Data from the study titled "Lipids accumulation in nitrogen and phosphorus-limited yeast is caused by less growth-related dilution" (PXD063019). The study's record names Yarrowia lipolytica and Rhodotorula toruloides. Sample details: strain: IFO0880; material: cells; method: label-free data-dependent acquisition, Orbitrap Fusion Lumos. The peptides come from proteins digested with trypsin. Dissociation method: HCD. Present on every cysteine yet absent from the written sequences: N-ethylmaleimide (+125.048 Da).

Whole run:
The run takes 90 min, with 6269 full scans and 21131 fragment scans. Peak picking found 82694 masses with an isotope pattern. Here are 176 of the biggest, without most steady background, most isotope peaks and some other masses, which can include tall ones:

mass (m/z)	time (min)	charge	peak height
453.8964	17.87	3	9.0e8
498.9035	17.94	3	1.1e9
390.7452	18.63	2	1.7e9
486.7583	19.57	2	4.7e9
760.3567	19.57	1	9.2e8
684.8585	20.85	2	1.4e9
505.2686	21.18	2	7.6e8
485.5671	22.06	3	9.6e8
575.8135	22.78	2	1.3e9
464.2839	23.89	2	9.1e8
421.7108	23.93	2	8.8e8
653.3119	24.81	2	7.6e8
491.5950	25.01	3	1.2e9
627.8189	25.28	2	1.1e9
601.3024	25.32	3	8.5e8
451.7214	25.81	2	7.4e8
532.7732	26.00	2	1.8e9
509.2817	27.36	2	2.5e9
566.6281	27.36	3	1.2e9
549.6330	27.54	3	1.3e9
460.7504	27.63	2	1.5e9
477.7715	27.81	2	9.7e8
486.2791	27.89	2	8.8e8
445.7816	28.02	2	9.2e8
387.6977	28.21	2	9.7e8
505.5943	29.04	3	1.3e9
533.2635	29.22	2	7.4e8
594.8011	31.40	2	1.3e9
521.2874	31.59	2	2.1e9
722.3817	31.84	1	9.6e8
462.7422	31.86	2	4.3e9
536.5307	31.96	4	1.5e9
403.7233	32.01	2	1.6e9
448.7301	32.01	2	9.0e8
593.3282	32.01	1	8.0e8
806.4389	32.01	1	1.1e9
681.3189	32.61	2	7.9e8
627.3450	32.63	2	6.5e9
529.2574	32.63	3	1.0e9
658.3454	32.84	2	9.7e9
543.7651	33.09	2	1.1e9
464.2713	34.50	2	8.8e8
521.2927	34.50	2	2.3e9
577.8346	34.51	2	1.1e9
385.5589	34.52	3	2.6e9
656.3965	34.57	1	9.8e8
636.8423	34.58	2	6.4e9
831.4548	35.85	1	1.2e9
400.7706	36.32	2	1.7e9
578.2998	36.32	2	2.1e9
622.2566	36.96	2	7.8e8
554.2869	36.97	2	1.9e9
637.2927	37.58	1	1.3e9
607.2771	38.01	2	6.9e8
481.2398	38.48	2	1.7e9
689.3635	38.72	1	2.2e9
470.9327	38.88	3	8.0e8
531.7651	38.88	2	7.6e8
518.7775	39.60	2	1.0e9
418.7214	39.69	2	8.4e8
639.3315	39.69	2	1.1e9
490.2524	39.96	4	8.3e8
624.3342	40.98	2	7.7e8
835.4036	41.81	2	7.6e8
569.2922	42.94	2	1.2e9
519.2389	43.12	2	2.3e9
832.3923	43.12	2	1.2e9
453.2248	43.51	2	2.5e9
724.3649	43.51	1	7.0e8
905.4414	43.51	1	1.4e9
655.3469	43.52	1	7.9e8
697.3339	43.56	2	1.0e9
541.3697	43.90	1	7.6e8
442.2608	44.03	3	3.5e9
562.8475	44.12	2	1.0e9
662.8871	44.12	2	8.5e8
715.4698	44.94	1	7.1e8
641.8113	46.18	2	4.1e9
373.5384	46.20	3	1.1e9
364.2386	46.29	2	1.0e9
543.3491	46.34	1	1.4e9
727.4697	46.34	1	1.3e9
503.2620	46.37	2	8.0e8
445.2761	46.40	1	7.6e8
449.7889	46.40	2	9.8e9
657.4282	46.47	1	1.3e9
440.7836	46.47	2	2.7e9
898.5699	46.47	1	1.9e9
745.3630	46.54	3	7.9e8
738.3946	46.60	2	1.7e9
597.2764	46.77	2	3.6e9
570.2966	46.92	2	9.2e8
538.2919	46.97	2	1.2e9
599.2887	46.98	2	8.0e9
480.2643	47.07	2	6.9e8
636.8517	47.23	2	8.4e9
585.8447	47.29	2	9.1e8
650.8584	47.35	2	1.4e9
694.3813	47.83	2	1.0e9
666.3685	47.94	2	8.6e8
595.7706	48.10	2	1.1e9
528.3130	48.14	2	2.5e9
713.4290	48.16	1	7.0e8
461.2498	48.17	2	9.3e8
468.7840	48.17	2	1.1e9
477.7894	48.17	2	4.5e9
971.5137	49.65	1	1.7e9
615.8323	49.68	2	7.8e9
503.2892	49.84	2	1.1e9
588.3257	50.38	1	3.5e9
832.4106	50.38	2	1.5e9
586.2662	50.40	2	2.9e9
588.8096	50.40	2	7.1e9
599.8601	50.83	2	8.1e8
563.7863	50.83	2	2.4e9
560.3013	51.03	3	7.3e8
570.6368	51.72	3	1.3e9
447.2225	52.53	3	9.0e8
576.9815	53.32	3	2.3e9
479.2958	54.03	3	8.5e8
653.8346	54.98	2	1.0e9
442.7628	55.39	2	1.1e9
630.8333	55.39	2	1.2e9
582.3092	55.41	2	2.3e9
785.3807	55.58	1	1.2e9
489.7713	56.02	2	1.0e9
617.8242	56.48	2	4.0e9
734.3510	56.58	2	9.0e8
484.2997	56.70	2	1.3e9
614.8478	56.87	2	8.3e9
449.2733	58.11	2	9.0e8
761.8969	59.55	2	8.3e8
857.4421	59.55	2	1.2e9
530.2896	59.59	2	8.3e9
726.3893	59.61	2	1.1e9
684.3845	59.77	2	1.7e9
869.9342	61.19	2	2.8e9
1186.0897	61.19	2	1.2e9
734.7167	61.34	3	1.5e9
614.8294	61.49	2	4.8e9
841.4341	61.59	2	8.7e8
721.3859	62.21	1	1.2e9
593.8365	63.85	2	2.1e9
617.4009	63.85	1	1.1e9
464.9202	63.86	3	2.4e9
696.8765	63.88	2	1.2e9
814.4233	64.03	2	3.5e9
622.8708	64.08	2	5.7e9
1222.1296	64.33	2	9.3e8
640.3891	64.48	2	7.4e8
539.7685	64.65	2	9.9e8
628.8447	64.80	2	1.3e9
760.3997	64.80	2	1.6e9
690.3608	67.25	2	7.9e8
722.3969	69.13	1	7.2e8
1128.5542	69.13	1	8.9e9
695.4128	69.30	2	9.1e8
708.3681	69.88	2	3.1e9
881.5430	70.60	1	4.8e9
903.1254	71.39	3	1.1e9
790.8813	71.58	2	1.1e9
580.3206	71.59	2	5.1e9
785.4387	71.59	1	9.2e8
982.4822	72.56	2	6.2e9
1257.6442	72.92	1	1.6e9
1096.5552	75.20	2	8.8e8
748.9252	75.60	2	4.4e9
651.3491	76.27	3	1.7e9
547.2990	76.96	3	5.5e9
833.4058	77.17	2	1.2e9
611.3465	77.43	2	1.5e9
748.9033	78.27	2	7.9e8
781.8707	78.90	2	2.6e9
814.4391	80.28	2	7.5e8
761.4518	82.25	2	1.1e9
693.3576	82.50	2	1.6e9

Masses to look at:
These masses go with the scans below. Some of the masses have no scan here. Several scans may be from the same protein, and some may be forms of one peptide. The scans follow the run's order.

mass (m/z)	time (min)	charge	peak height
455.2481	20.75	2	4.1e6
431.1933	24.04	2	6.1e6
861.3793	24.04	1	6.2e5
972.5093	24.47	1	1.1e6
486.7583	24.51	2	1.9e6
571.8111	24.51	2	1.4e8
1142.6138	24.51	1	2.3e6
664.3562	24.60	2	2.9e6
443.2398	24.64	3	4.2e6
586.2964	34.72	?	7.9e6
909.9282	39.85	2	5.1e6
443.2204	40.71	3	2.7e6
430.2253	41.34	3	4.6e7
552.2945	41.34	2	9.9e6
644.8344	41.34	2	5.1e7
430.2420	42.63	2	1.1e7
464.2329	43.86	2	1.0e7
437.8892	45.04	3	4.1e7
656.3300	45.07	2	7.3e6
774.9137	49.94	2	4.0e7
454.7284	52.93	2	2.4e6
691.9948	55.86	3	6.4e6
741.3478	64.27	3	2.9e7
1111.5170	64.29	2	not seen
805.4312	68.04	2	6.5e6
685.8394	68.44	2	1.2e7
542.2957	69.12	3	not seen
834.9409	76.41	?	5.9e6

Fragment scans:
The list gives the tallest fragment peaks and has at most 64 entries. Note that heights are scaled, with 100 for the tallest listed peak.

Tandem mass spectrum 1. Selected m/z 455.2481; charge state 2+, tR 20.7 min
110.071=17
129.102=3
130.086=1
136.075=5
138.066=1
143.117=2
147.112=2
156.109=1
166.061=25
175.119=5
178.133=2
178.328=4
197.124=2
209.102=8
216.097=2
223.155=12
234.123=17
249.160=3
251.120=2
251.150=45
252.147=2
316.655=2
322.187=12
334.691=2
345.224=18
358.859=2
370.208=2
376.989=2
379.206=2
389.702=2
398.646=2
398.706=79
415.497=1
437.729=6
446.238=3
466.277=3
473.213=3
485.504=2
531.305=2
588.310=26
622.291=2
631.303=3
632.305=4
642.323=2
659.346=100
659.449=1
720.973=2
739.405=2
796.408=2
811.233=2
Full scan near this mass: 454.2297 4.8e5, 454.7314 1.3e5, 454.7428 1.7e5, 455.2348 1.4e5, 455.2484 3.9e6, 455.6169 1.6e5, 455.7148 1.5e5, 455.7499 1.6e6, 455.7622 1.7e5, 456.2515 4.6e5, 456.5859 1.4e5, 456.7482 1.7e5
First choice: IHAGADGLR
How sure: 0.99
Peak annotations: y7 at 659.35, y8^2 at 398.71, b2 at 251.15, y6 at 588.31, y3 at 345.22, immonium H at 110.07, a2 at 223.16, b3 at 322.19, int. HA at 209.10, y1 at 175.12, prec-H2O^2 at 446.24, y8-H2O^2 at 389.70, y8 at 796.41, b4 at 379.21, y7-NH3 at 642.32, b7 at 622.29

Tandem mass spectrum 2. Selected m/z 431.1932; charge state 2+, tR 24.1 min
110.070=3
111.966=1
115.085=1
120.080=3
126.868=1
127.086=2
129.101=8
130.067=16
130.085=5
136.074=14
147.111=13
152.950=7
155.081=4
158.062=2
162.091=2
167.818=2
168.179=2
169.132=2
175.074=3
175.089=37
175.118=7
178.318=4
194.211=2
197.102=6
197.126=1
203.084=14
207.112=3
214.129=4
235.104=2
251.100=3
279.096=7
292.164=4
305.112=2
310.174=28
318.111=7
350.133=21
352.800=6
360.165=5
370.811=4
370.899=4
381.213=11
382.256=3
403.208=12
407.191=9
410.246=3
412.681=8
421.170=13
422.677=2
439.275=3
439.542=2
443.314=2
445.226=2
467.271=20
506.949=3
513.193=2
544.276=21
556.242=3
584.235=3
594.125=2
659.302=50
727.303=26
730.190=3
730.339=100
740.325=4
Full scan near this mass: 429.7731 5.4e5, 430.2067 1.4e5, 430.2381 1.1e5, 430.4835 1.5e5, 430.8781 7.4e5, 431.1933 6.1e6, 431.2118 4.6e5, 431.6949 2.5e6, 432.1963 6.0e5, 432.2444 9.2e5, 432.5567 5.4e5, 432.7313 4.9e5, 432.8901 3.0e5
First choice: MADYAYK
How sure: 0.99
Peak annotations: y6 at 730.34, y5 at 659.30, a2 at 175.09, y2 at 310.17, int. ADY at 350.13, y4 at 544.28, b2 at 203.08, immonium Y at 136.07, int. ADYA at 421.17, y1 at 147.11, y3 at 381.21, y1-H2O at 129.10, int. DY at 279.10, b3 at 318.11, y1-NH3 at 130.09, y2-H2O at 292.16, int. DY-CO at 251.10, int. DYAY at 513.19, prec-NH3^2 at 422.68

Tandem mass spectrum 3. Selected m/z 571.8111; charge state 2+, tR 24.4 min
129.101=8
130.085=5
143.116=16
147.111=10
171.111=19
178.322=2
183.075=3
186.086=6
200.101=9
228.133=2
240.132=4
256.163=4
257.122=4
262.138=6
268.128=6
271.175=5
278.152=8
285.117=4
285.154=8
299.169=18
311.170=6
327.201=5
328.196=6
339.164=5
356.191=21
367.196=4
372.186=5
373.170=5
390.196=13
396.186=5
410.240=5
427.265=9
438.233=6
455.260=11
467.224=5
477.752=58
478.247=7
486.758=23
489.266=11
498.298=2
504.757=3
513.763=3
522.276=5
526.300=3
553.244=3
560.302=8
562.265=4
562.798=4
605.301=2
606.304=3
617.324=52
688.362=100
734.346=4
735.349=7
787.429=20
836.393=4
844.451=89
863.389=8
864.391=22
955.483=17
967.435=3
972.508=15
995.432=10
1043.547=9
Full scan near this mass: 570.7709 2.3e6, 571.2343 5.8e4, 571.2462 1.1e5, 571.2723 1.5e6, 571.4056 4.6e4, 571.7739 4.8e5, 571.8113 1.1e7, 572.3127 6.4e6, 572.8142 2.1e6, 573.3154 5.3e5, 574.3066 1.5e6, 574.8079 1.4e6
First choice: VAQGVAGAVQDK
How sure: 0.99
Peak annotations: y7 at 688.36, y9 at 844.45, y10-H2O^2 at 477.75, y6 at 617.32, y10^2 at 486.76, b4 at 356.19, y8 at 787.43, b2 at 171.11, b3 at 299.17, y10-NH3 at 955.48, a2 at 143.12, y10 at 972.51, y3 at 390.20, b5 at 455.26, y4 at 489.27, y1 at 147.11, y11 at 1043.55, int. AQ at 200.10, a5 at 427.27, int. QGV at 285.15, y5 at 560.30, y1-H2O at 129.10, y10-NH3^2 at 478.25, y2 at 262.14, b5-NH3 at 438.23, a4 at 328.20, int. QG at 186.09, b4-NH3 at 339.16, y11^2 at 522.28, y3-NH3 at 373.17, y1-NH3 at 130.09, a3 at 271.18, y3-H2O at 372.19, int. AQG at 257.12, b6 at 526.30, y11-NH3^2 at 513.76, int. VQ at 228.13

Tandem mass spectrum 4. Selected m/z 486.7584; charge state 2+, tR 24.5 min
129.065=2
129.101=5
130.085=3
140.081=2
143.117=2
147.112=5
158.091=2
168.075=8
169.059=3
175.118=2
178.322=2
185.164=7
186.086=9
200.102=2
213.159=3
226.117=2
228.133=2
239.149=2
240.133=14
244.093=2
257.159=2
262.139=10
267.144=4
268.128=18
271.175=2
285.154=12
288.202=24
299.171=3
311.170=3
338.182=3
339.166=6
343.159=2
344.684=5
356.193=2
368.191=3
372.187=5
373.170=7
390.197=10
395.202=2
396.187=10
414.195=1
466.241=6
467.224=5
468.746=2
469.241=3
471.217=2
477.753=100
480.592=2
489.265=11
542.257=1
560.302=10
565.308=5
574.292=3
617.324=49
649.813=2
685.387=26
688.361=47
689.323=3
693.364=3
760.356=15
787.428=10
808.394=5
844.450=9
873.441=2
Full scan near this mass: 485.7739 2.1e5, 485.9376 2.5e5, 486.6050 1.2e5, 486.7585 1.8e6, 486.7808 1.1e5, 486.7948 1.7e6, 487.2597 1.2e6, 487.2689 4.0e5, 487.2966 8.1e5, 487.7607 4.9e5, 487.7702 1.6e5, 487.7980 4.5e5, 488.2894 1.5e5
Compared with scan 3, the neutral mass is about 170.11 Da lighter. The two peak together, so the shorter may have broken off the longer in the ion source. Shared peaks include scan 3's y2, y3, y4, y5, y6, y7, y8 and y9. Moved by the same mass: scan 3's b4 to 186.09 (b2 here), b5 to 285.15 (b3 here), b6 to 356.19 (b4 here).
First choice: QGVAGAVQDK
How sure: 0.99
Peak annotations: prec-H2O^2 at 477.75, y6 at 617.32, y7 at 688.36, b3-NH3 at 268.13, b3 at 285.15, y4 at 489.27, y8 at 787.43, b5-NH3 at 396.19, y5 at 560.30, y2 at 262.14, y3 at 390.20, y9 at 844.45, b2 at 186.09, b2-H2O at 168.08, y3-NH3 at 373.17, b4-NH3 at 339.17, b6-H2O at 466.24, y1 at 147.11, b9-H2O at 808.39, b6-NH3 at 467.22, y3-H2O at 372.19, y7^2 at 344.68, y1-H2O at 129.10, b7-H2O at 565.31, b3-H2O at 267.14, b2-NH3 at 169.06, b8-H2O at 693.36, b4-H2O at 338.18, y1-NH3 at 130.09, int. AVQ at 299.17, int. VQ at 228.13, int. VQD at 343.16, b4 at 356.19, a3 at 257.16, a2 at 158.09, int. QD at 244.09, b5-H2O at 395.20, int. AG at 129.07, int. AGA at 200.10, int. AVQD at 414.20

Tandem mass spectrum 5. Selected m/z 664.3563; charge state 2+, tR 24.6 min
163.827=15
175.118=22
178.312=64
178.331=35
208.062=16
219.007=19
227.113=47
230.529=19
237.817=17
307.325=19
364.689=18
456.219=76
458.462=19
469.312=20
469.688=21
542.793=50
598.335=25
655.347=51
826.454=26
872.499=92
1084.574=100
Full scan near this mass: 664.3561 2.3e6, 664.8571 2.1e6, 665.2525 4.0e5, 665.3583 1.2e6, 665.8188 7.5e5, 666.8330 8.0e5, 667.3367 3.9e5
First choice: SRPDGTVLQQAR
How sure: 0.85
Peak annotations: y10 at 1084.57, y8 at 872.50, b4 at 456.22, prec-H2O^2 at 655.35, y10^2 at 542.79, b2-NH3 at 227.11, b8 at 826.45, y5-NH3 at 598.34, y1 at 175.12

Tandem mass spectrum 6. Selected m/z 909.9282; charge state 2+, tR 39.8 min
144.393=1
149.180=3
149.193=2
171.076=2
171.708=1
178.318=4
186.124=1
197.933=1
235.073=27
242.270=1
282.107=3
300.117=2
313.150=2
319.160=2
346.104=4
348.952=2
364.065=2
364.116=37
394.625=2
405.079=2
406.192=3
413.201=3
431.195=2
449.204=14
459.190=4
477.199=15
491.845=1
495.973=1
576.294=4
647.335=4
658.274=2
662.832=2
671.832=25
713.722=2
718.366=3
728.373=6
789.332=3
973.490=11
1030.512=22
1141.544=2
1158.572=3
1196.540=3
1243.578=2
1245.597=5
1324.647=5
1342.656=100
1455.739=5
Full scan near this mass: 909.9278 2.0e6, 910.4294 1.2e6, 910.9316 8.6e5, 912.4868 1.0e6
First choice: M[+15.9949]SEIPSQGPGTAAGLSGDK
How sure: 0.99
Peak annotations: y15 at 1342.66, b3 at 364.12, b2 at 235.07, y15^2 at 671.83, y12 at 1030.51, b4 at 477.20, a4 at 449.20, y11 at 973.49, y16^2 at 728.37, y16 at 1455.74, y15-H2O at 1324.65, y14 at 1245.60, b3-H2O at 346.10, y7 at 647.34, y6 at 576.29, b4-H2O at 459.19, y8 at 718.37, y4 at 406.19, y13 at 1158.57, b4-CH4SO at 413.20, b3-CH4SO at 300.12, int. PSQ at 313.15, y15-H2O^2 at 662.83, y13-NH3 at 1141.54, y3 at 319.16, b2-CH4SO at 171.08

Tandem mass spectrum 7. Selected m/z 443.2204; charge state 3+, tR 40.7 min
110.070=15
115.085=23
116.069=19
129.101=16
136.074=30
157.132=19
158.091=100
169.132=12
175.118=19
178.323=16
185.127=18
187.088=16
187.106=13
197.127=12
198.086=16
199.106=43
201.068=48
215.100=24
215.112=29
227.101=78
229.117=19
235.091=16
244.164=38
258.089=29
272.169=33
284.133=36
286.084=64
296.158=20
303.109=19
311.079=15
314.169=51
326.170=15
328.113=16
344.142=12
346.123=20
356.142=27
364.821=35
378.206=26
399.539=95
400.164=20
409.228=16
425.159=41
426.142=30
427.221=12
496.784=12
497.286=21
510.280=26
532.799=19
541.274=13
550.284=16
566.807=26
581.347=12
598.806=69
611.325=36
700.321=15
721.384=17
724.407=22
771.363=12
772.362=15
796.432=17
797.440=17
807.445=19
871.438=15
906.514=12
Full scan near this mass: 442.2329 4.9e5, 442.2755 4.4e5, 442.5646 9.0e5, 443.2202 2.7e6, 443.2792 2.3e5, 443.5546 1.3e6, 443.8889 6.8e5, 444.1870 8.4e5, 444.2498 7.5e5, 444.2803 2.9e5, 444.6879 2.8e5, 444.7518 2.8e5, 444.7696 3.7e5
First choice: MPEVM[+15.9949]LTTHPR
How sure: 0.99
Peak annotations: y1-NH3 at 158.09, y10^3 at 399.54, y10^2 at 598.81, y5 at 611.33, y2 at 272.17, y10-CH4SO^2 at 566.81, y4 at 510.28, y6 at 724.41, y1 at 175.12, y7-CH4SO at 807.45, y9^2 at 550.28, y3 at 409.23, int. PEV at 326.17, y7 at 871.44, immonium H at 110.07, y9-H2O^2 at 541.27, y8-CH4SO at 906.51, y7-H2O^2 at 427.22

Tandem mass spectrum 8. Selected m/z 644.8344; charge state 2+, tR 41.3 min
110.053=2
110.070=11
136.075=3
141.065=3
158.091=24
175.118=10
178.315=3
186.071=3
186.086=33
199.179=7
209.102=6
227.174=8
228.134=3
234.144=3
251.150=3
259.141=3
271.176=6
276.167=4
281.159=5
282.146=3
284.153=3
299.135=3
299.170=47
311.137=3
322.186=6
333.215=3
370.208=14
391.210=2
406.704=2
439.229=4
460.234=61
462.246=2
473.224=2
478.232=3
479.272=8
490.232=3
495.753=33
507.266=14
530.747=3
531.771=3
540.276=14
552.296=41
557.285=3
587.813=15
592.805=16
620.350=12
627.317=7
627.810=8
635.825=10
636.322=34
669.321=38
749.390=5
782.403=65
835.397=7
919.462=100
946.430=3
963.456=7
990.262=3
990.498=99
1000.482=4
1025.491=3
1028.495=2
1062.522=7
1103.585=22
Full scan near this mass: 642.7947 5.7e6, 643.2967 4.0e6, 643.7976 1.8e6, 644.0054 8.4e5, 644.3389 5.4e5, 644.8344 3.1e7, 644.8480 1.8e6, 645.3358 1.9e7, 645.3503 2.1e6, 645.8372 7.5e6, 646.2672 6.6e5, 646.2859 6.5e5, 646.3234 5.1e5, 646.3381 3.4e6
First choice: NALAHLETYTR
How sure: 0.99
Peak annotations: y7 at 919.46, y8 at 990.50, y6 at 782.40, y7^2 at 460.23, b3 at 299.17, y9^2 at 552.30, y5 at 669.32, prec-NH3^2 at 636.32, y8^2 at 495.75, b2 at 186.09, a2 at 158.09, y9 at 1103.59, y10^2 at 587.81, y4 at 540.28, b4 at 370.21, b5 at 507.27, b6 at 620.35, immonium H at 110.07, y1 at 175.12, prec-H2O^2 at 635.83, a5 at 479.27, int. LAH at 322.19, a3 at 271.18, int. AH at 209.10, b7 at 749.39, b3-H2O at 281.16, y3 at 439.23, y2 at 276.17, b3-NH3 at 282.15, y2-NH3 at 259.14, immonium Y at 136.08, int. HL at 251.15

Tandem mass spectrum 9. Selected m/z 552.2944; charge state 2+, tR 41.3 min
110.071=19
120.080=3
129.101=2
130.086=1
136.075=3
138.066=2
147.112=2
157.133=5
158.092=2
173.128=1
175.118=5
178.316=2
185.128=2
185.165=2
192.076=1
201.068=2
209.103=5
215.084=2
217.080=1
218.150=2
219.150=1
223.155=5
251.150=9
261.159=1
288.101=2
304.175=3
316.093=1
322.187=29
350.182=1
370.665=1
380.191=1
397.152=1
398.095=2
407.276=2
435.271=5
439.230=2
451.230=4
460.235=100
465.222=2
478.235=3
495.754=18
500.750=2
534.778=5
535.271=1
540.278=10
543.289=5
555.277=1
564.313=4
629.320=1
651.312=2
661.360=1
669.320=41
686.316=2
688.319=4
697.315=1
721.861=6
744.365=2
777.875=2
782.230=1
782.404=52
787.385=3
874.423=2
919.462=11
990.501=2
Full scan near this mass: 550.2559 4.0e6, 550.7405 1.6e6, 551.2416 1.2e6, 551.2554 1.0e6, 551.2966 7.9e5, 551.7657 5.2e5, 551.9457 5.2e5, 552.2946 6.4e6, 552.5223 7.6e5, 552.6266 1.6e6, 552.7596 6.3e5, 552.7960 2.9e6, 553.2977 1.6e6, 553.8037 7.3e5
Compared with scan 8, this peptide measures about 185.08 Da lighter. The two peak together, so the shorter may have broken off the longer in the ion source. Recurring here: scan 8's y3, y4, y5, y6, y7, y7^2, y8 and y8^2. Moved by the same mass: scan 8's b4 to 185.13 (b2 here), b5 to 322.19 (b3 here), b6 to 435.27 (b4 here), b7 to 564.31 (b5 here).
First choice: LAHLETYTR
How sure: 0.99
Peak annotations: y7^2 at 460.24, y6 at 782.40, y5 at 669.32, b3 at 322.19, immonium H at 110.07, y8^2 at 495.75, y7 at 919.46, y4 at 540.28, int. HL at 251.15, y1 at 175.12, int. HL-CO at 223.16, b4 at 435.27, prec-H2O^2 at 543.29, int. AH at 209.10, a2 at 157.13, y7-H2O^2 at 451.23, b5 at 564.31, immonium Y at 136.08, b3-H2O at 304.18, y3 at 439.23, a4 at 407.28, y8 at 990.50, b2 at 185.13, y5-H2O at 651.31, y1-NH3 at 158.09, int. HLE at 380.19

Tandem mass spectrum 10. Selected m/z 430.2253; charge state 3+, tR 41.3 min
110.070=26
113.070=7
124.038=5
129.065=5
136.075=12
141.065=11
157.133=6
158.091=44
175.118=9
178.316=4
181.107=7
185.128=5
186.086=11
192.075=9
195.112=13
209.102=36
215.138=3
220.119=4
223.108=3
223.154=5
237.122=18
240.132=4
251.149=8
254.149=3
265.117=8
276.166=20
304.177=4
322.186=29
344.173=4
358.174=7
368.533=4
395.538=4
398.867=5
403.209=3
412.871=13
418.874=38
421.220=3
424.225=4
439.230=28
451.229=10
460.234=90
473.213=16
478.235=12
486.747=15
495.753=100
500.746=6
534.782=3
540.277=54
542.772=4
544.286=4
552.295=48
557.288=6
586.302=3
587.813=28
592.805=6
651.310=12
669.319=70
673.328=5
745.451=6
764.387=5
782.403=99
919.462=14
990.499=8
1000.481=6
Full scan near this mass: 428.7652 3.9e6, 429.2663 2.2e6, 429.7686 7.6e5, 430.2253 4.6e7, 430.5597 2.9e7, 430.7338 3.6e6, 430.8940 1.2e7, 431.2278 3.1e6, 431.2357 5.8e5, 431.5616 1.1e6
Same neutral mass as scan 8, in a different charge state and at about the same time. The peaks in common include scan 8's y5, y6, y7, y7^2, y8, y8^2, y9^2 and y10^2.
First choice: NALAHLETYTR
How sure: 0.99
Peak annotations: y8^2 at 495.75, y6 at 782.40, y7^2 at 460.23, y5 at 669.32, y4 at 540.28, y9^2 at 552.30, a2 at 158.09, int. AH at 209.10, int. LAH at 322.19, y3 at 439.23, y10^2 at 587.81, immonium H at 110.07, y2 at 276.17, int. TY-CO at 237.12, y8-H2O^2 at 486.75, y7 at 919.46, y5-H2O at 651.31, immonium Y at 136.08, b2 at 186.09, y7-H2O^2 at 451.23, y1 at 175.12, int. HL at 251.15, y8 at 990.50, int. TY at 265.12, int. AH-CO at 181.11, int. AL-CO at 157.13, y6-H2O at 764.39, int. HL-CO at 223.15, int. AL at 185.13, y3^2 at 220.12, prec-H2O^3 at 424.23, y9^3 at 368.53, y3-H2O at 421.22

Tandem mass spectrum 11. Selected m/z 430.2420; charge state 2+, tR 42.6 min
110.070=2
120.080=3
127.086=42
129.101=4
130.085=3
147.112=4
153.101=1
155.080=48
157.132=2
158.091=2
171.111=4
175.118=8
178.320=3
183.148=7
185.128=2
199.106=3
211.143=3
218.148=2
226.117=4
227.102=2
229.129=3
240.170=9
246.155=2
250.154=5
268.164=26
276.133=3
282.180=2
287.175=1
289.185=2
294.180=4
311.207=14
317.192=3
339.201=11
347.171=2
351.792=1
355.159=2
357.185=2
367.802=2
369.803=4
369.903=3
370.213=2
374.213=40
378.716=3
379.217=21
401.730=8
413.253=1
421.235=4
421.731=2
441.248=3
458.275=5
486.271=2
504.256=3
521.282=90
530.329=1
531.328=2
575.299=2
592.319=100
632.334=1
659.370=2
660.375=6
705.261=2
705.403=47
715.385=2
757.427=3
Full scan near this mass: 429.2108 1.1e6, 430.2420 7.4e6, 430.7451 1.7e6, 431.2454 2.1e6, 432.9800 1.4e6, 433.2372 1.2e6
First choice: GPLAFGAAR
How sure: 0.99
Peak annotations: y6 at 592.32, y5 at 521.28, b2 at 155.08, y7 at 705.40, a2 at 127.09, y4 at 374.21, b3 at 268.16, a4 at 311.21, b4 at 339.20, a3 at 240.17, y8^2 at 401.73, y1 at 175.12, int. PL-CO at 183.15, b3-H2O at 250.15, a5 at 458.28, prec-H2O^2 at 421.24, y2-NH3 at 229.13, int. PL at 211.14, y3 at 317.19, y5-NH3 at 504.26, immonium F at 120.08, int. AFG at 276.13, y4-NH3 at 357.19, b5 at 486.27, y2 at 246.16, int. PLA at 282.18, int. LA at 185.13, y1-NH3 at 158.09, int. LA-CO at 157.13, int. AFGA at 347.17, prec-NH3^2 at 421.73

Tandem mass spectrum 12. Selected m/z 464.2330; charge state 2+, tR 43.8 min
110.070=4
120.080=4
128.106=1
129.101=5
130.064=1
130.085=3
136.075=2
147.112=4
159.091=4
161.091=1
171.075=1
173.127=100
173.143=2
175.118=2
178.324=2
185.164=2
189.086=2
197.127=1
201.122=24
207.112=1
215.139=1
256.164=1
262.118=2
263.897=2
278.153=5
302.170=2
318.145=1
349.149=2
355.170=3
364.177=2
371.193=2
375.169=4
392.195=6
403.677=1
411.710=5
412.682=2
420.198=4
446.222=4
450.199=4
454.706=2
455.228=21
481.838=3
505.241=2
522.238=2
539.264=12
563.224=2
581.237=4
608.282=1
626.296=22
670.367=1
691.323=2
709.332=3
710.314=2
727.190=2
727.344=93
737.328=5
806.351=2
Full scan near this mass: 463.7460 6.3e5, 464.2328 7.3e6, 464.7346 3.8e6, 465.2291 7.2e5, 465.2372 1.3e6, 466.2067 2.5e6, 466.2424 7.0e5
First choice: SLTSFNMK
How sure: 0.99
Peak annotations: a2 at 173.13, y6 at 727.34, b2 at 201.12, y5 at 626.30, prec-H2O^2 at 455.23, y4 at 539.26, y3 at 392.20, y2 at 278.15, y7-H2O^2 at 411.71, y1-H2O at 129.10, immonium F at 120.08, y1 at 147.11, y3-NH3 at 375.17, int. TSFN at 450.20, y6-H2O at 709.33, y1-NH3 at 130.09, y6-H2O^2 at 355.17, y6^2 at 364.18, int. FN at 262.12, int. TS at 189.09, b3 at 302.17, int. SFN at 349.15, y6-NH3 at 710.31, y4-NH3 at 522.24, b4-H2O at 371.19, int. TS-CO at 161.09, int. LT at 215.14, y5-H2O at 608.28, int. TS-H2O at 171.08, int. LT-H2O at 197.13

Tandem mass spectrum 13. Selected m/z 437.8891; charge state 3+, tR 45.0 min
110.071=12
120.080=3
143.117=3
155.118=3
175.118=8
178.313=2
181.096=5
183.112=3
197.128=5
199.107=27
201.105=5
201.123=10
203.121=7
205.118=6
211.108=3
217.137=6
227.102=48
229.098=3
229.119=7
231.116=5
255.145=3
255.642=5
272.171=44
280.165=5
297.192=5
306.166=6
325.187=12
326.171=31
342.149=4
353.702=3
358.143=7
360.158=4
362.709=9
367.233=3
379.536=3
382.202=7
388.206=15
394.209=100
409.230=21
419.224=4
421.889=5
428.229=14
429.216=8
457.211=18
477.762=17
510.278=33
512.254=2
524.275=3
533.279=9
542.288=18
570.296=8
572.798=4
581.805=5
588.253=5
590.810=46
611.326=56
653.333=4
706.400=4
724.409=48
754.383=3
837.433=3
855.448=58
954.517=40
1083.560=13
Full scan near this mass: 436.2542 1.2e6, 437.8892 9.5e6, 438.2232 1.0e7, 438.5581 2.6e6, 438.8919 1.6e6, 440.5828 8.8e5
Against scan 7, this peptide measures about 15.99 Da lighter. The peaks in common include that scan's y1, y2, y3, y4, y5 and y6. Moved by the same mass, divided by the ion's charge: scan 7's y7 to 855.45, y9^2 to 542.29, y10^2 to 590.81, y10^3 to 394.21.
First choice: MPEVMLTTHPR
How sure: 0.99
Peak annotations: y10^3 at 394.21, y7 at 855.45, y5 at 611.33, int. PE at 227.10, y6 at 724.41, y10^2 at 590.81, y2 at 272.17, y8 at 954.52, y4 at 510.28, int. PEV at 326.17, int. PE-CO at 199.11, y3 at 409.23, b4 at 457.21, y9^2 at 542.29, y8^2 at 477.76, y7^2 at 428.23, y9 at 1083.56, immonium H at 110.07, int. EV-CO at 201.12, y9-H2O^2 at 533.28, y6^2 at 362.71, int. PEVML at 570.30, a4 at 429.22, y1 at 175.12, int. EV at 229.12, int. VM-CO at 203.12, b3 at 358.14, y5^2 at 306.17, y3^2 at 205.12, y4^2 at 255.64, int. VM at 231.12, b5 at 588.25, a2 at 201.11, y10-H2O^2 at 581.81, y6-H2O at 706.40, int. EVM at 360.16, int. EVM-H2O at 342.15, y7-H2O^2 at 419.22, y2-NH3 at 255.15, int. EV-H2O at 211.11, y7-H2O at 837.43, b2 at 229.10, y6-H2O^2 at 353.70

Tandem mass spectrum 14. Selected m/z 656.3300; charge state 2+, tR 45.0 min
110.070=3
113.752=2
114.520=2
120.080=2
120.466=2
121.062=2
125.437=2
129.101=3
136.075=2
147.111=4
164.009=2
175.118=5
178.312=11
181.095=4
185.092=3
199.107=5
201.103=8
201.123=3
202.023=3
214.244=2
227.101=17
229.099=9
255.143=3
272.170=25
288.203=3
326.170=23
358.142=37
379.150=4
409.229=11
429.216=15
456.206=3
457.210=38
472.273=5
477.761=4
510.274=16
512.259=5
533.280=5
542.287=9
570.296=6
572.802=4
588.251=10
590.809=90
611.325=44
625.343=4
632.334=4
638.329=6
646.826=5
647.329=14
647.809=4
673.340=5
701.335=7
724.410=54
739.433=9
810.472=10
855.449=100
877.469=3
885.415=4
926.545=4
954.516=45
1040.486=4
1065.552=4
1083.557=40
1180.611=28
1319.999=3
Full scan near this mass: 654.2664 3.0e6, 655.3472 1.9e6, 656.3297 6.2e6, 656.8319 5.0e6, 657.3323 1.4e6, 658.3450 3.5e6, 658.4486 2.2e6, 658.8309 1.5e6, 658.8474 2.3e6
The same neutral mass as scan 13, at another charge and at about the same time. Recurring here: scan 13's y5, y6, y7, y8, y8^2, y9, y9^2 and y10^2.
First choice: MPEVMLTTHPR
How sure: 0.99
Peak annotations: y7 at 855.45, y10^2 at 590.81, y6 at 724.41, y8 at 954.52, y5 at 611.33, y9 at 1083.56, b4 at 457.21, b3 at 358.14, y10 at 1180.61, y2 at 272.17, int. PEV at 326.17, int. PE at 227.10, y4 at 510.27, a4 at 429.22, prec-H2O^2 at 647.33, y3 at 409.23, b5 at 588.25, y9^2 at 542.29, b2 at 229.10, a2 at 201.10, b6 at 701.34, int. PEVML at 570.30, int. PE-CO at 199.11, y9-H2O^2 at 533.28, a6 at 673.34, y1 at 175.12, y8^2 at 477.76, b9 at 1040.49, b8-H2O at 885.42, y9-H2O at 1065.55, immonium H at 110.07, y2-NH3 at 255.14

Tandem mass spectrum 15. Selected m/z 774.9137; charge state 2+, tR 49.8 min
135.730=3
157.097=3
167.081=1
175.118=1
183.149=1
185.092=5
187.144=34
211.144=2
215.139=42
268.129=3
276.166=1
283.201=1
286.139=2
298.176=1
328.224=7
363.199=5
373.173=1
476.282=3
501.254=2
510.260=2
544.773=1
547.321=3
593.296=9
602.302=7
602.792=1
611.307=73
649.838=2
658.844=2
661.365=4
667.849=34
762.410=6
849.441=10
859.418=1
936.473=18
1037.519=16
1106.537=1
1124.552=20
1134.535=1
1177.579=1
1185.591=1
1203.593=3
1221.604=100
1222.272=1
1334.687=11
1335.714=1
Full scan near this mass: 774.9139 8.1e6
First choice: TILPSTSSTNALSTR
How sure: 0.99
Peak annotations: y12 at 1221.60, y12^2 at 611.31, b2 at 215.14, a2 at 187.14, y13^2 at 667.85, y11 at 1124.55, y9 at 936.47, y10 at 1037.52, y13 at 1334.69, y8 at 849.44, y12-H2O^2 at 602.30, b3 at 328.22, y7 at 762.41, y3 at 363.20, int. PS at 185.09, y6 at 661.37, int. PST-H2O at 268.13, y5 at 547.32, int. PS-CO at 157.10, y12-H2O at 1203.59, y4 at 476.28, y10-H2O^2 at 510.26, y13-H2O^2 at 658.84, int. PST at 286.14, int. LP at 211.14, int. LP-CO at 183.15, y1 at 175.12, y12-NH3^2 at 602.79, y11-H2O at 1106.54, int. LPS at 298.18, int. PSTS at 373.17, int. PS-H2O at 167.08, y2 at 276.17

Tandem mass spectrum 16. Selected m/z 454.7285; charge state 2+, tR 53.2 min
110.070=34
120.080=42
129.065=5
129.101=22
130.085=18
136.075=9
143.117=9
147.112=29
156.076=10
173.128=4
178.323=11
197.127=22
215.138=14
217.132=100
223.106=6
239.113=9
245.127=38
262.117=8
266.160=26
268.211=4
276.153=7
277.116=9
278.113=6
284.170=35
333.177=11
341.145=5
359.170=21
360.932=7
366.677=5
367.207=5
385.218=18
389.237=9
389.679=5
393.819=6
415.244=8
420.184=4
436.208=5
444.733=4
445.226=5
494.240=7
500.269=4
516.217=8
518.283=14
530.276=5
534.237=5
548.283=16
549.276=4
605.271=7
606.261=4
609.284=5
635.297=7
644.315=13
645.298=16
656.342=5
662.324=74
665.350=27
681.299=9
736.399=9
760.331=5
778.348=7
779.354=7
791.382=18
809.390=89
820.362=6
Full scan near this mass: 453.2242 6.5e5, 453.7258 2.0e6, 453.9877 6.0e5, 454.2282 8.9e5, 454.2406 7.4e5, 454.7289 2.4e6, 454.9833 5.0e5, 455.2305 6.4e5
First choice: not identified

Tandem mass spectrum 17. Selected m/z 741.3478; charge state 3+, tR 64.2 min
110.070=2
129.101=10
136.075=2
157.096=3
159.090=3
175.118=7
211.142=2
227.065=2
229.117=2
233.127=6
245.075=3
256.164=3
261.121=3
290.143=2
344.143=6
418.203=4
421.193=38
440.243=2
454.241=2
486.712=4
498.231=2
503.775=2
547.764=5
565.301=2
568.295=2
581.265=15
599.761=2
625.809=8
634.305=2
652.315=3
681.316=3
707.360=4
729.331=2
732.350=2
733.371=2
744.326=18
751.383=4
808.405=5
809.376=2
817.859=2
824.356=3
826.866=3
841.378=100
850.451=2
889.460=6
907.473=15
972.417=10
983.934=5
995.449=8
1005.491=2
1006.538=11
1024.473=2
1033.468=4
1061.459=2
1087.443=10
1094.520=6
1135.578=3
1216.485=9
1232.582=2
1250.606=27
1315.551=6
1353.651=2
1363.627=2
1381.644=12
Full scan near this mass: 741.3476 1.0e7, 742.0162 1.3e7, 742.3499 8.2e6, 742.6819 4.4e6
First choice: GVVWQHTVVEDMPYYQDR
How sure: 0.99
Peak annotations: y6 at 841.38, y6^2 at 421.19, b11 at 1250.61, y5 at 744.33, b8 at 907.47, y4 at 581.27, b12 at 1381.64, b9 at 1006.54, y8 at 1087.44, y7 at 972.42, a2 at 129.10, y9 at 1216.49, b11^2 at 625.81, y1 at 175.12, b8-H2O at 889.46, int. PY-CO at 233.13, y10 at 1315.55, int. VED at 344.14, b7 at 808.41, y15^2 at 983.93, y16^2 at 1033.47, b6 at 707.36, y3 at 418.20, y7^2 at 486.71, int. ED at 245.08, b3 at 256.16, int. PY at 261.12, b2 at 157.10, y6-NH3 at 824.36, b10 at 1135.58, y13^2 at 826.87, immonium W at 159.09, b9^2 at 503.78, b8^2 at 454.24, y13-H2O^2 at 817.86, b10^2 at 568.30, immonium Y at 136.08, a12 at 1353.65, int. ED-H2O at 227.07, int. VE at 229.12, y2 at 290.14, b12-H2O at 1363.63, immonium H at 110.07

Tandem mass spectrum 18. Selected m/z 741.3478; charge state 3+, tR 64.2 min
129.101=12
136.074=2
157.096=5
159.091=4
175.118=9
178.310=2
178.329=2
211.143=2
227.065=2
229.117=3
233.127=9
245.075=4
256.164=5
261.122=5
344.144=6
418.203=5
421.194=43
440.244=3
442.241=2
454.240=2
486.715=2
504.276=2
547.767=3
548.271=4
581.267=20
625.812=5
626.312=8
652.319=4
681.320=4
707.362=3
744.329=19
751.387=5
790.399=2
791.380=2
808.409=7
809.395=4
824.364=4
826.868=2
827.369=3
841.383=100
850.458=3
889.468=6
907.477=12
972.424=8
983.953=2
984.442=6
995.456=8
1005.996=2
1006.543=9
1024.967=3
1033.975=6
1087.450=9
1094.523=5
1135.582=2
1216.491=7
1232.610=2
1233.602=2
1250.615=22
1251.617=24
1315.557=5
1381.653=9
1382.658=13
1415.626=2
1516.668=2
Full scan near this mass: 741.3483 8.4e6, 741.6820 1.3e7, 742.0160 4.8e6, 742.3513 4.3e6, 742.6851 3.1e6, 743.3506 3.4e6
Same precursor as scan 17 and at about the same time. The peaks in common include that scan's y6, y6^2, y7, y7^2, y8, y9, y10 and y13^2.
First choice: GVVWQHTVVEDMPYYQDR
How sure: 0.99
Peak annotations: y6 at 841.38, y6^2 at 421.19, b11 13C at 1251.62, b11 at 1250.62, y4 at 581.27, y5 at 744.33, b12 13C at 1382.66, a2 at 129.10, b8 at 907.48, y8 at 1087.45, b9 at 1006.54, y1 at 175.12, int. PY-CO at 233.13, b12 at 1381.65, y7 at 972.42, b11^2 13C at 626.31, y9 at 1216.49, b7 at 808.41, b8-H2O at 889.47, int. VED at 344.14, b11^2 at 625.81, b2 at 157.10, y3 at 418.20, b3 at 256.16, y10 at 1315.56, int. PY at 261.12, int. ED at 245.08, y6-NH3 at 824.36, immonium W at 159.09, b6 at 707.36, y13^2 13C at 827.37, int. VE at 229.12, y16-NH3^2 at 1024.97, int. ED-H2O at 227.07, b10 at 1135.58, y7^2 at 486.72, immonium Y at 136.07, y13^2 at 826.87, b8^2 at 454.24, b7-H2O at 790.40, b4 at 442.24, b7-NH3 at 791.38, b11-H2O at 1232.61

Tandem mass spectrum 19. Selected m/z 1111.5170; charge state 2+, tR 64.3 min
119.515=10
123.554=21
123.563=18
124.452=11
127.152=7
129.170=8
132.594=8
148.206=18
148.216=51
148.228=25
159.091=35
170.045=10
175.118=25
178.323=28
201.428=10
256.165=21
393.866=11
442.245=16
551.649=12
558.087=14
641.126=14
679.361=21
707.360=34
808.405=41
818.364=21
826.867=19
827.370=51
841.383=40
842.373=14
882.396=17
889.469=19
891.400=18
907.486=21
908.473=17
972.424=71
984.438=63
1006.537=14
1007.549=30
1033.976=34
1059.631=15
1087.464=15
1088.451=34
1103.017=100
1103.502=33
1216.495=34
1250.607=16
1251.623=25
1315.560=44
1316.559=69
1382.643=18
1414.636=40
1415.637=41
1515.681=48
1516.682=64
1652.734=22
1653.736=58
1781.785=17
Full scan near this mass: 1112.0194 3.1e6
The same neutral mass as scan 17, in a different charge state and at about the same time. Shared peaks include scan 17's b11, y1, y6, y7, y8, y9, y10 and y13^2.
First choice: GVVWQHTVVEDMPYYQDR
How sure: 0.99
Peak annotations: prec-NH3^2 at 1103.02, y7 at 972.42, y10 13C at 1316.56, y12 13C at 1516.68, y12 at 1515.68, y10 at 1315.56, b7 at 808.41, y11 13C at 1415.64, y11 at 1414.64, y6 at 841.38, immonium W at 159.09, y9 at 1216.50, b6 at 707.36, y1 at 175.12, y13 at 1652.73, b3 at 256.17, y13-NH3^2 at 818.36, b8 at 907.49, b8-H2O at 889.47, y13^2 at 826.87, y14-NH3^2 at 882.40, b11 at 1250.61, b4 at 442.25, y8 at 1087.46, b9 at 1006.54

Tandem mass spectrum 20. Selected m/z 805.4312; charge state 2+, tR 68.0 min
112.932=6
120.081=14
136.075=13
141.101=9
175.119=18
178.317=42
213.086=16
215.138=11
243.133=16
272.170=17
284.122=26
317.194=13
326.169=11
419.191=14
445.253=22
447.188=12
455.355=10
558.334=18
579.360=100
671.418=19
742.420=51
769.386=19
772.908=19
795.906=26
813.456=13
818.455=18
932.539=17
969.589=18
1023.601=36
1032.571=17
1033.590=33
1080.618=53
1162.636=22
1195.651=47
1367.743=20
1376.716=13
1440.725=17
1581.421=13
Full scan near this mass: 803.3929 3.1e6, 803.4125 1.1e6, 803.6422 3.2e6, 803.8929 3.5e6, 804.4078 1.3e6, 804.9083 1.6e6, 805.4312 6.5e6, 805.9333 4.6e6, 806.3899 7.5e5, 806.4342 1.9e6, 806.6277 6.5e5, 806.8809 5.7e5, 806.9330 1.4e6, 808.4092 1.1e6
First choice: LETADGPLAYPPLPR
How sure: 0.99
Peak annotations: y5 at 579.36, y10 at 1080.62, y6 at 742.42, y11 at 1195.65, y9 at 1023.60, y13 at 1367.74, y1 at 175.12, y2 at 272.17, b2 at 243.13, y7 at 813.46, immonium Y at 136.08, a2 at 215.14, b3-H2O at 326.17

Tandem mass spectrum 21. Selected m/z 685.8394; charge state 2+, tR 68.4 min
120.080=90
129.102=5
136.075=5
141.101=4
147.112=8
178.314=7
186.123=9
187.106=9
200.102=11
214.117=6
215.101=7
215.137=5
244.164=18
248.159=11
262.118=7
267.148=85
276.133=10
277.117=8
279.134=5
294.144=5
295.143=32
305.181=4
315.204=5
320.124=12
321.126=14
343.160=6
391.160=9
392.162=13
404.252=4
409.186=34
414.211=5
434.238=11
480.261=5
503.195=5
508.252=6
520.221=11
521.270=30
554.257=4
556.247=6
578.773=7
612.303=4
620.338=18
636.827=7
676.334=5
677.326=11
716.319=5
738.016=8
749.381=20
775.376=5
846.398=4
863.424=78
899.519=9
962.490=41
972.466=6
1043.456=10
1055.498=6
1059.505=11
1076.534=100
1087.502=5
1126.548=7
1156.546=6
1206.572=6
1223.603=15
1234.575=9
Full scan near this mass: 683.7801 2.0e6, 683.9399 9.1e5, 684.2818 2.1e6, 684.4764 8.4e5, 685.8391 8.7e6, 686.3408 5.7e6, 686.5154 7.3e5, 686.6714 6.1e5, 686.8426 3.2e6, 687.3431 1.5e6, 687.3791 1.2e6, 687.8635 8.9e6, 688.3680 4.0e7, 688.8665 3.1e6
First choice: FFNVNEVSWTK
How sure: 0.99
Peak annotations: y9 at 1076.53, immonium F at 120.08, a2 at 267.15, y7 at 863.42, y8 at 962.49, b3 at 409.19, b2 at 295.14, y4 at 521.27, y6 at 749.38, y5 at 620.34, y10 at 1223.60, b3-NH3 at 392.16, y2 at 248.16, y3 at 434.24, y9-NH3 at 1059.51, prec-NH3^2 at 677.33, int. VS at 187.11, int. NV-CO at 186.12, y1 at 147.11, int. FN at 262.12, int. NV at 214.12, b4 at 508.25, int. VNE at 343.16, y1-H2O at 129.10, a4 at 480.26, y10^2 at 612.30, y7-NH3 at 846.40

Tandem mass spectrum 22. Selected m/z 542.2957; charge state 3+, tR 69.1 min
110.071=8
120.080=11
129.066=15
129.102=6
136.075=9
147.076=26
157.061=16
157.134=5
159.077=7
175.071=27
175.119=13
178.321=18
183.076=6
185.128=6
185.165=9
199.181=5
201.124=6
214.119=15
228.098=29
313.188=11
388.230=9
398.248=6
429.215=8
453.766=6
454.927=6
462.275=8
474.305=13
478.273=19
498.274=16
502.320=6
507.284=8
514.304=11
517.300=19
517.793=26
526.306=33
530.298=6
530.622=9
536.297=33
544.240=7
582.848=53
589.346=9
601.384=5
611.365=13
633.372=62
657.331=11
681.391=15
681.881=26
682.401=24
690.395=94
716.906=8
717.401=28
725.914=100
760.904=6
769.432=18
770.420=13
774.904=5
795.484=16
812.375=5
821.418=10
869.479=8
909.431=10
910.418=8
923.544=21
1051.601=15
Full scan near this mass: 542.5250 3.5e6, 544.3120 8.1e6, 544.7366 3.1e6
First choice: SSANTLQQLAHSLVR
How sure: 0.99
Peak annotations: y13^2 at 725.91, y12^2 at 690.40, y11^2 at 633.37, y10^2 at 582.85, prec-H2O^3 at 536.30, y9^2 at 526.31, b3-H2O at 228.10, y13-NH3^2 at 717.40, b2 at 175.07, a2 at 147.08, y9-NH3^2 at 517.79, y12-NH3^2 at 681.88, y6 at 682.40, y8 at 923.54, y9-H2O^2 at 517.30, y14^2 at 769.43, b2-H2O at 157.06, y7 at 795.48, y12-H2O^2 at 681.39, y9 at 1051.60, y1 at 175.12, y4 at 474.31, y5 at 611.37, int. QLA at 313.19, y13-H2O^2 at 716.91, immonium H at 110.07, y8^2 at 462.28, int. SA at 159.08, y7^2 at 398.25, y8-NH3^2 at 453.77, y14-NH3^2 at 760.90, int. LA at 185.13, int. SL at 201.12, int. LA-CO at 157.13

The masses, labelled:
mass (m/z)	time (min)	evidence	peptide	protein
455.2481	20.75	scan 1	IHAGADGLR	Inosine-5'-monophosphate dehydrogenase (A0A0K3CAJ2)
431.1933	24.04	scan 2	MADYAYK	RNA ligase (A0A0K3CKH5)
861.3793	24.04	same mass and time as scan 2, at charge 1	MADYAYK	RNA ligase (A0A0K3CKH5)
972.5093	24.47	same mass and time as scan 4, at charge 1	QGVAGAVQDK	Inosine-5'-monophosphate dehydrogenase (A0A0K3CAJ2)
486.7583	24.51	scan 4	QGVAGAVQDK	Inosine-5'-monophosphate dehydrogenase (A0A0K3CAJ2)
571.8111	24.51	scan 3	VAQGVAGAVQDK	Inosine-5'-monophosphate dehydrogenase (A0A0K3CAJ2)
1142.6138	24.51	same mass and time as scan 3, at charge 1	VAQGVAGAVQDK	Inosine-5'-monophosphate dehydrogenase (A0A0K3CAJ2)
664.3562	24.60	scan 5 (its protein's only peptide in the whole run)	SRPDGTVLQQAR	BY PROTMAP: gi|472580375|gb|EMS18182.1| telomeric DNA binding protein [Rhodosporidium toruloides NP11] gi|647402902|emb|CDR49088.1| RHTO0S23e00386g1_1 [Rhodosporidium toruloides] (A0A0K3CD09) (rests on one peptide)
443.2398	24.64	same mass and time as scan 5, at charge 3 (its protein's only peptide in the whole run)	SRPDGTVLQQAR	BY PROTMAP: gi|472580375|gb|EMS18182.1| telomeric DNA binding protein [Rhodosporidium toruloides NP11] gi|647402902|emb|CDR49088.1| RHTO0S23e00386g1_1 [Rhodosporidium toruloides] (A0A0K3CD09) (rests on one peptide)
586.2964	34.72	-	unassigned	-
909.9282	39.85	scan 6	M[+15.9949]SEIPSQGPGTAAGLSGDK	BY PROTMAP: gi|342320550|gb|EGU12490.1| Serine/threonine protein phosphatase PP2A-associated protein [Rhodotorula glutinis ATCC 204091] (A0A0K3CGX7)
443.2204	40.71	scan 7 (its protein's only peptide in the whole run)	MPEVM[+15.9949]LTTHPR	tryptophan--tRNA ligase (A0A0K3CI14) (rests on one peptide)
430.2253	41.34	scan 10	NALAHLETYTR	Inosine-5'-monophosphate dehydrogenase (A0A0K3CAJ2)
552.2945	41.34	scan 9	LAHLETYTR	Inosine-5'-monophosphate dehydrogenase (A0A0K3CAJ2)
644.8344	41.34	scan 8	NALAHLETYTR	Inosine-5'-monophosphate dehydrogenase (A0A0K3CAJ2)
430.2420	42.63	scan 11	GPLAFGAAR	PX domain-containing protein (A0A2T0AF50)
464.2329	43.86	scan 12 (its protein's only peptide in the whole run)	SLTSFNMK	GYF domain-containing protein (A0A0K3CHJ1) (rests on one peptide)
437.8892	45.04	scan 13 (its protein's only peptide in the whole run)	MPEVMLTTHPR	tryptophan--tRNA ligase (A0A0K3CI14) (rests on one peptide)
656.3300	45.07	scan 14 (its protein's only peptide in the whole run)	MPEVMLTTHPR	tryptophan--tRNA ligase (A0A0K3CI14) (rests on one peptide)
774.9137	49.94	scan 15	TILPSTSSTNALSTR	BY PROTMAP: gi|342320550|gb|EGU12490.1| Serine/threonine protein phosphatase PP2A-associated protein [Rhodotorula glutinis ATCC 204091] (A0A0K3CGX7)
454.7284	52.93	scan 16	unassigned	-
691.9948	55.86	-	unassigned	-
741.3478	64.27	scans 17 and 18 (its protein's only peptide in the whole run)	GVVWQHTVVEDMPYYQDR	RHTO0S01e03004g1_1 (A0A061ADG5) (rests on one peptide)
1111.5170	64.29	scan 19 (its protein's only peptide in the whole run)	GVVWQHTVVEDMPYYQDR	RHTO0S01e03004g1_1 (A0A061ADG5) (rests on one peptide)
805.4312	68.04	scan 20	LETADGPLAYPPLPR	PX domain-containing protein (A0A2T0AF50)
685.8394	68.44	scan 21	FFNVNEVSWTK	RNA ligase (A0A0K3CKH5)
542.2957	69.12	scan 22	SSANTLQQLAHSLVR	PX domain-containing protein (A0A2T0AF50)
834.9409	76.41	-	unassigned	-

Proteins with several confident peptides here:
- Scans 1, 3, 4, 8, 9 and 10: 5 peptides of Inosine-5'-monophosphate dehydrogenase (FGENESH: predicted gene_1.27, A0A0K3CAJ2). These scans cover residues 8-18, 319-327 and 456-467 of its 532 residues.
- Scans 2 and 21: 2 peptides of RNA ligase (FGENESH: predicted gene_10.141, A0A0K3CKH5). These scans cover residues 125-131 and 167-177 of its 900 residues.
- Scans 6 and 15: 2 peptides of BY PROTMAP: gi|342320550|gb|EGU12490.1| Serine/threonine protein phosphatase PP2A-associated protein [Rhodotorula glutinis ATCC 204091] (FGENESH: predicted gene_7.88, A0A0K3CGX7). These scans cover residues 248-266 and 308-322 of its 795 residues.
- Scans 11, 20 and 22: 3 peptides of PX domain-containing protein (AAT19DRAFT_12036, A0A2T0AF50). These scans cover residues 876-884, 999-1013 and 1217-1231 of its 1245 residues.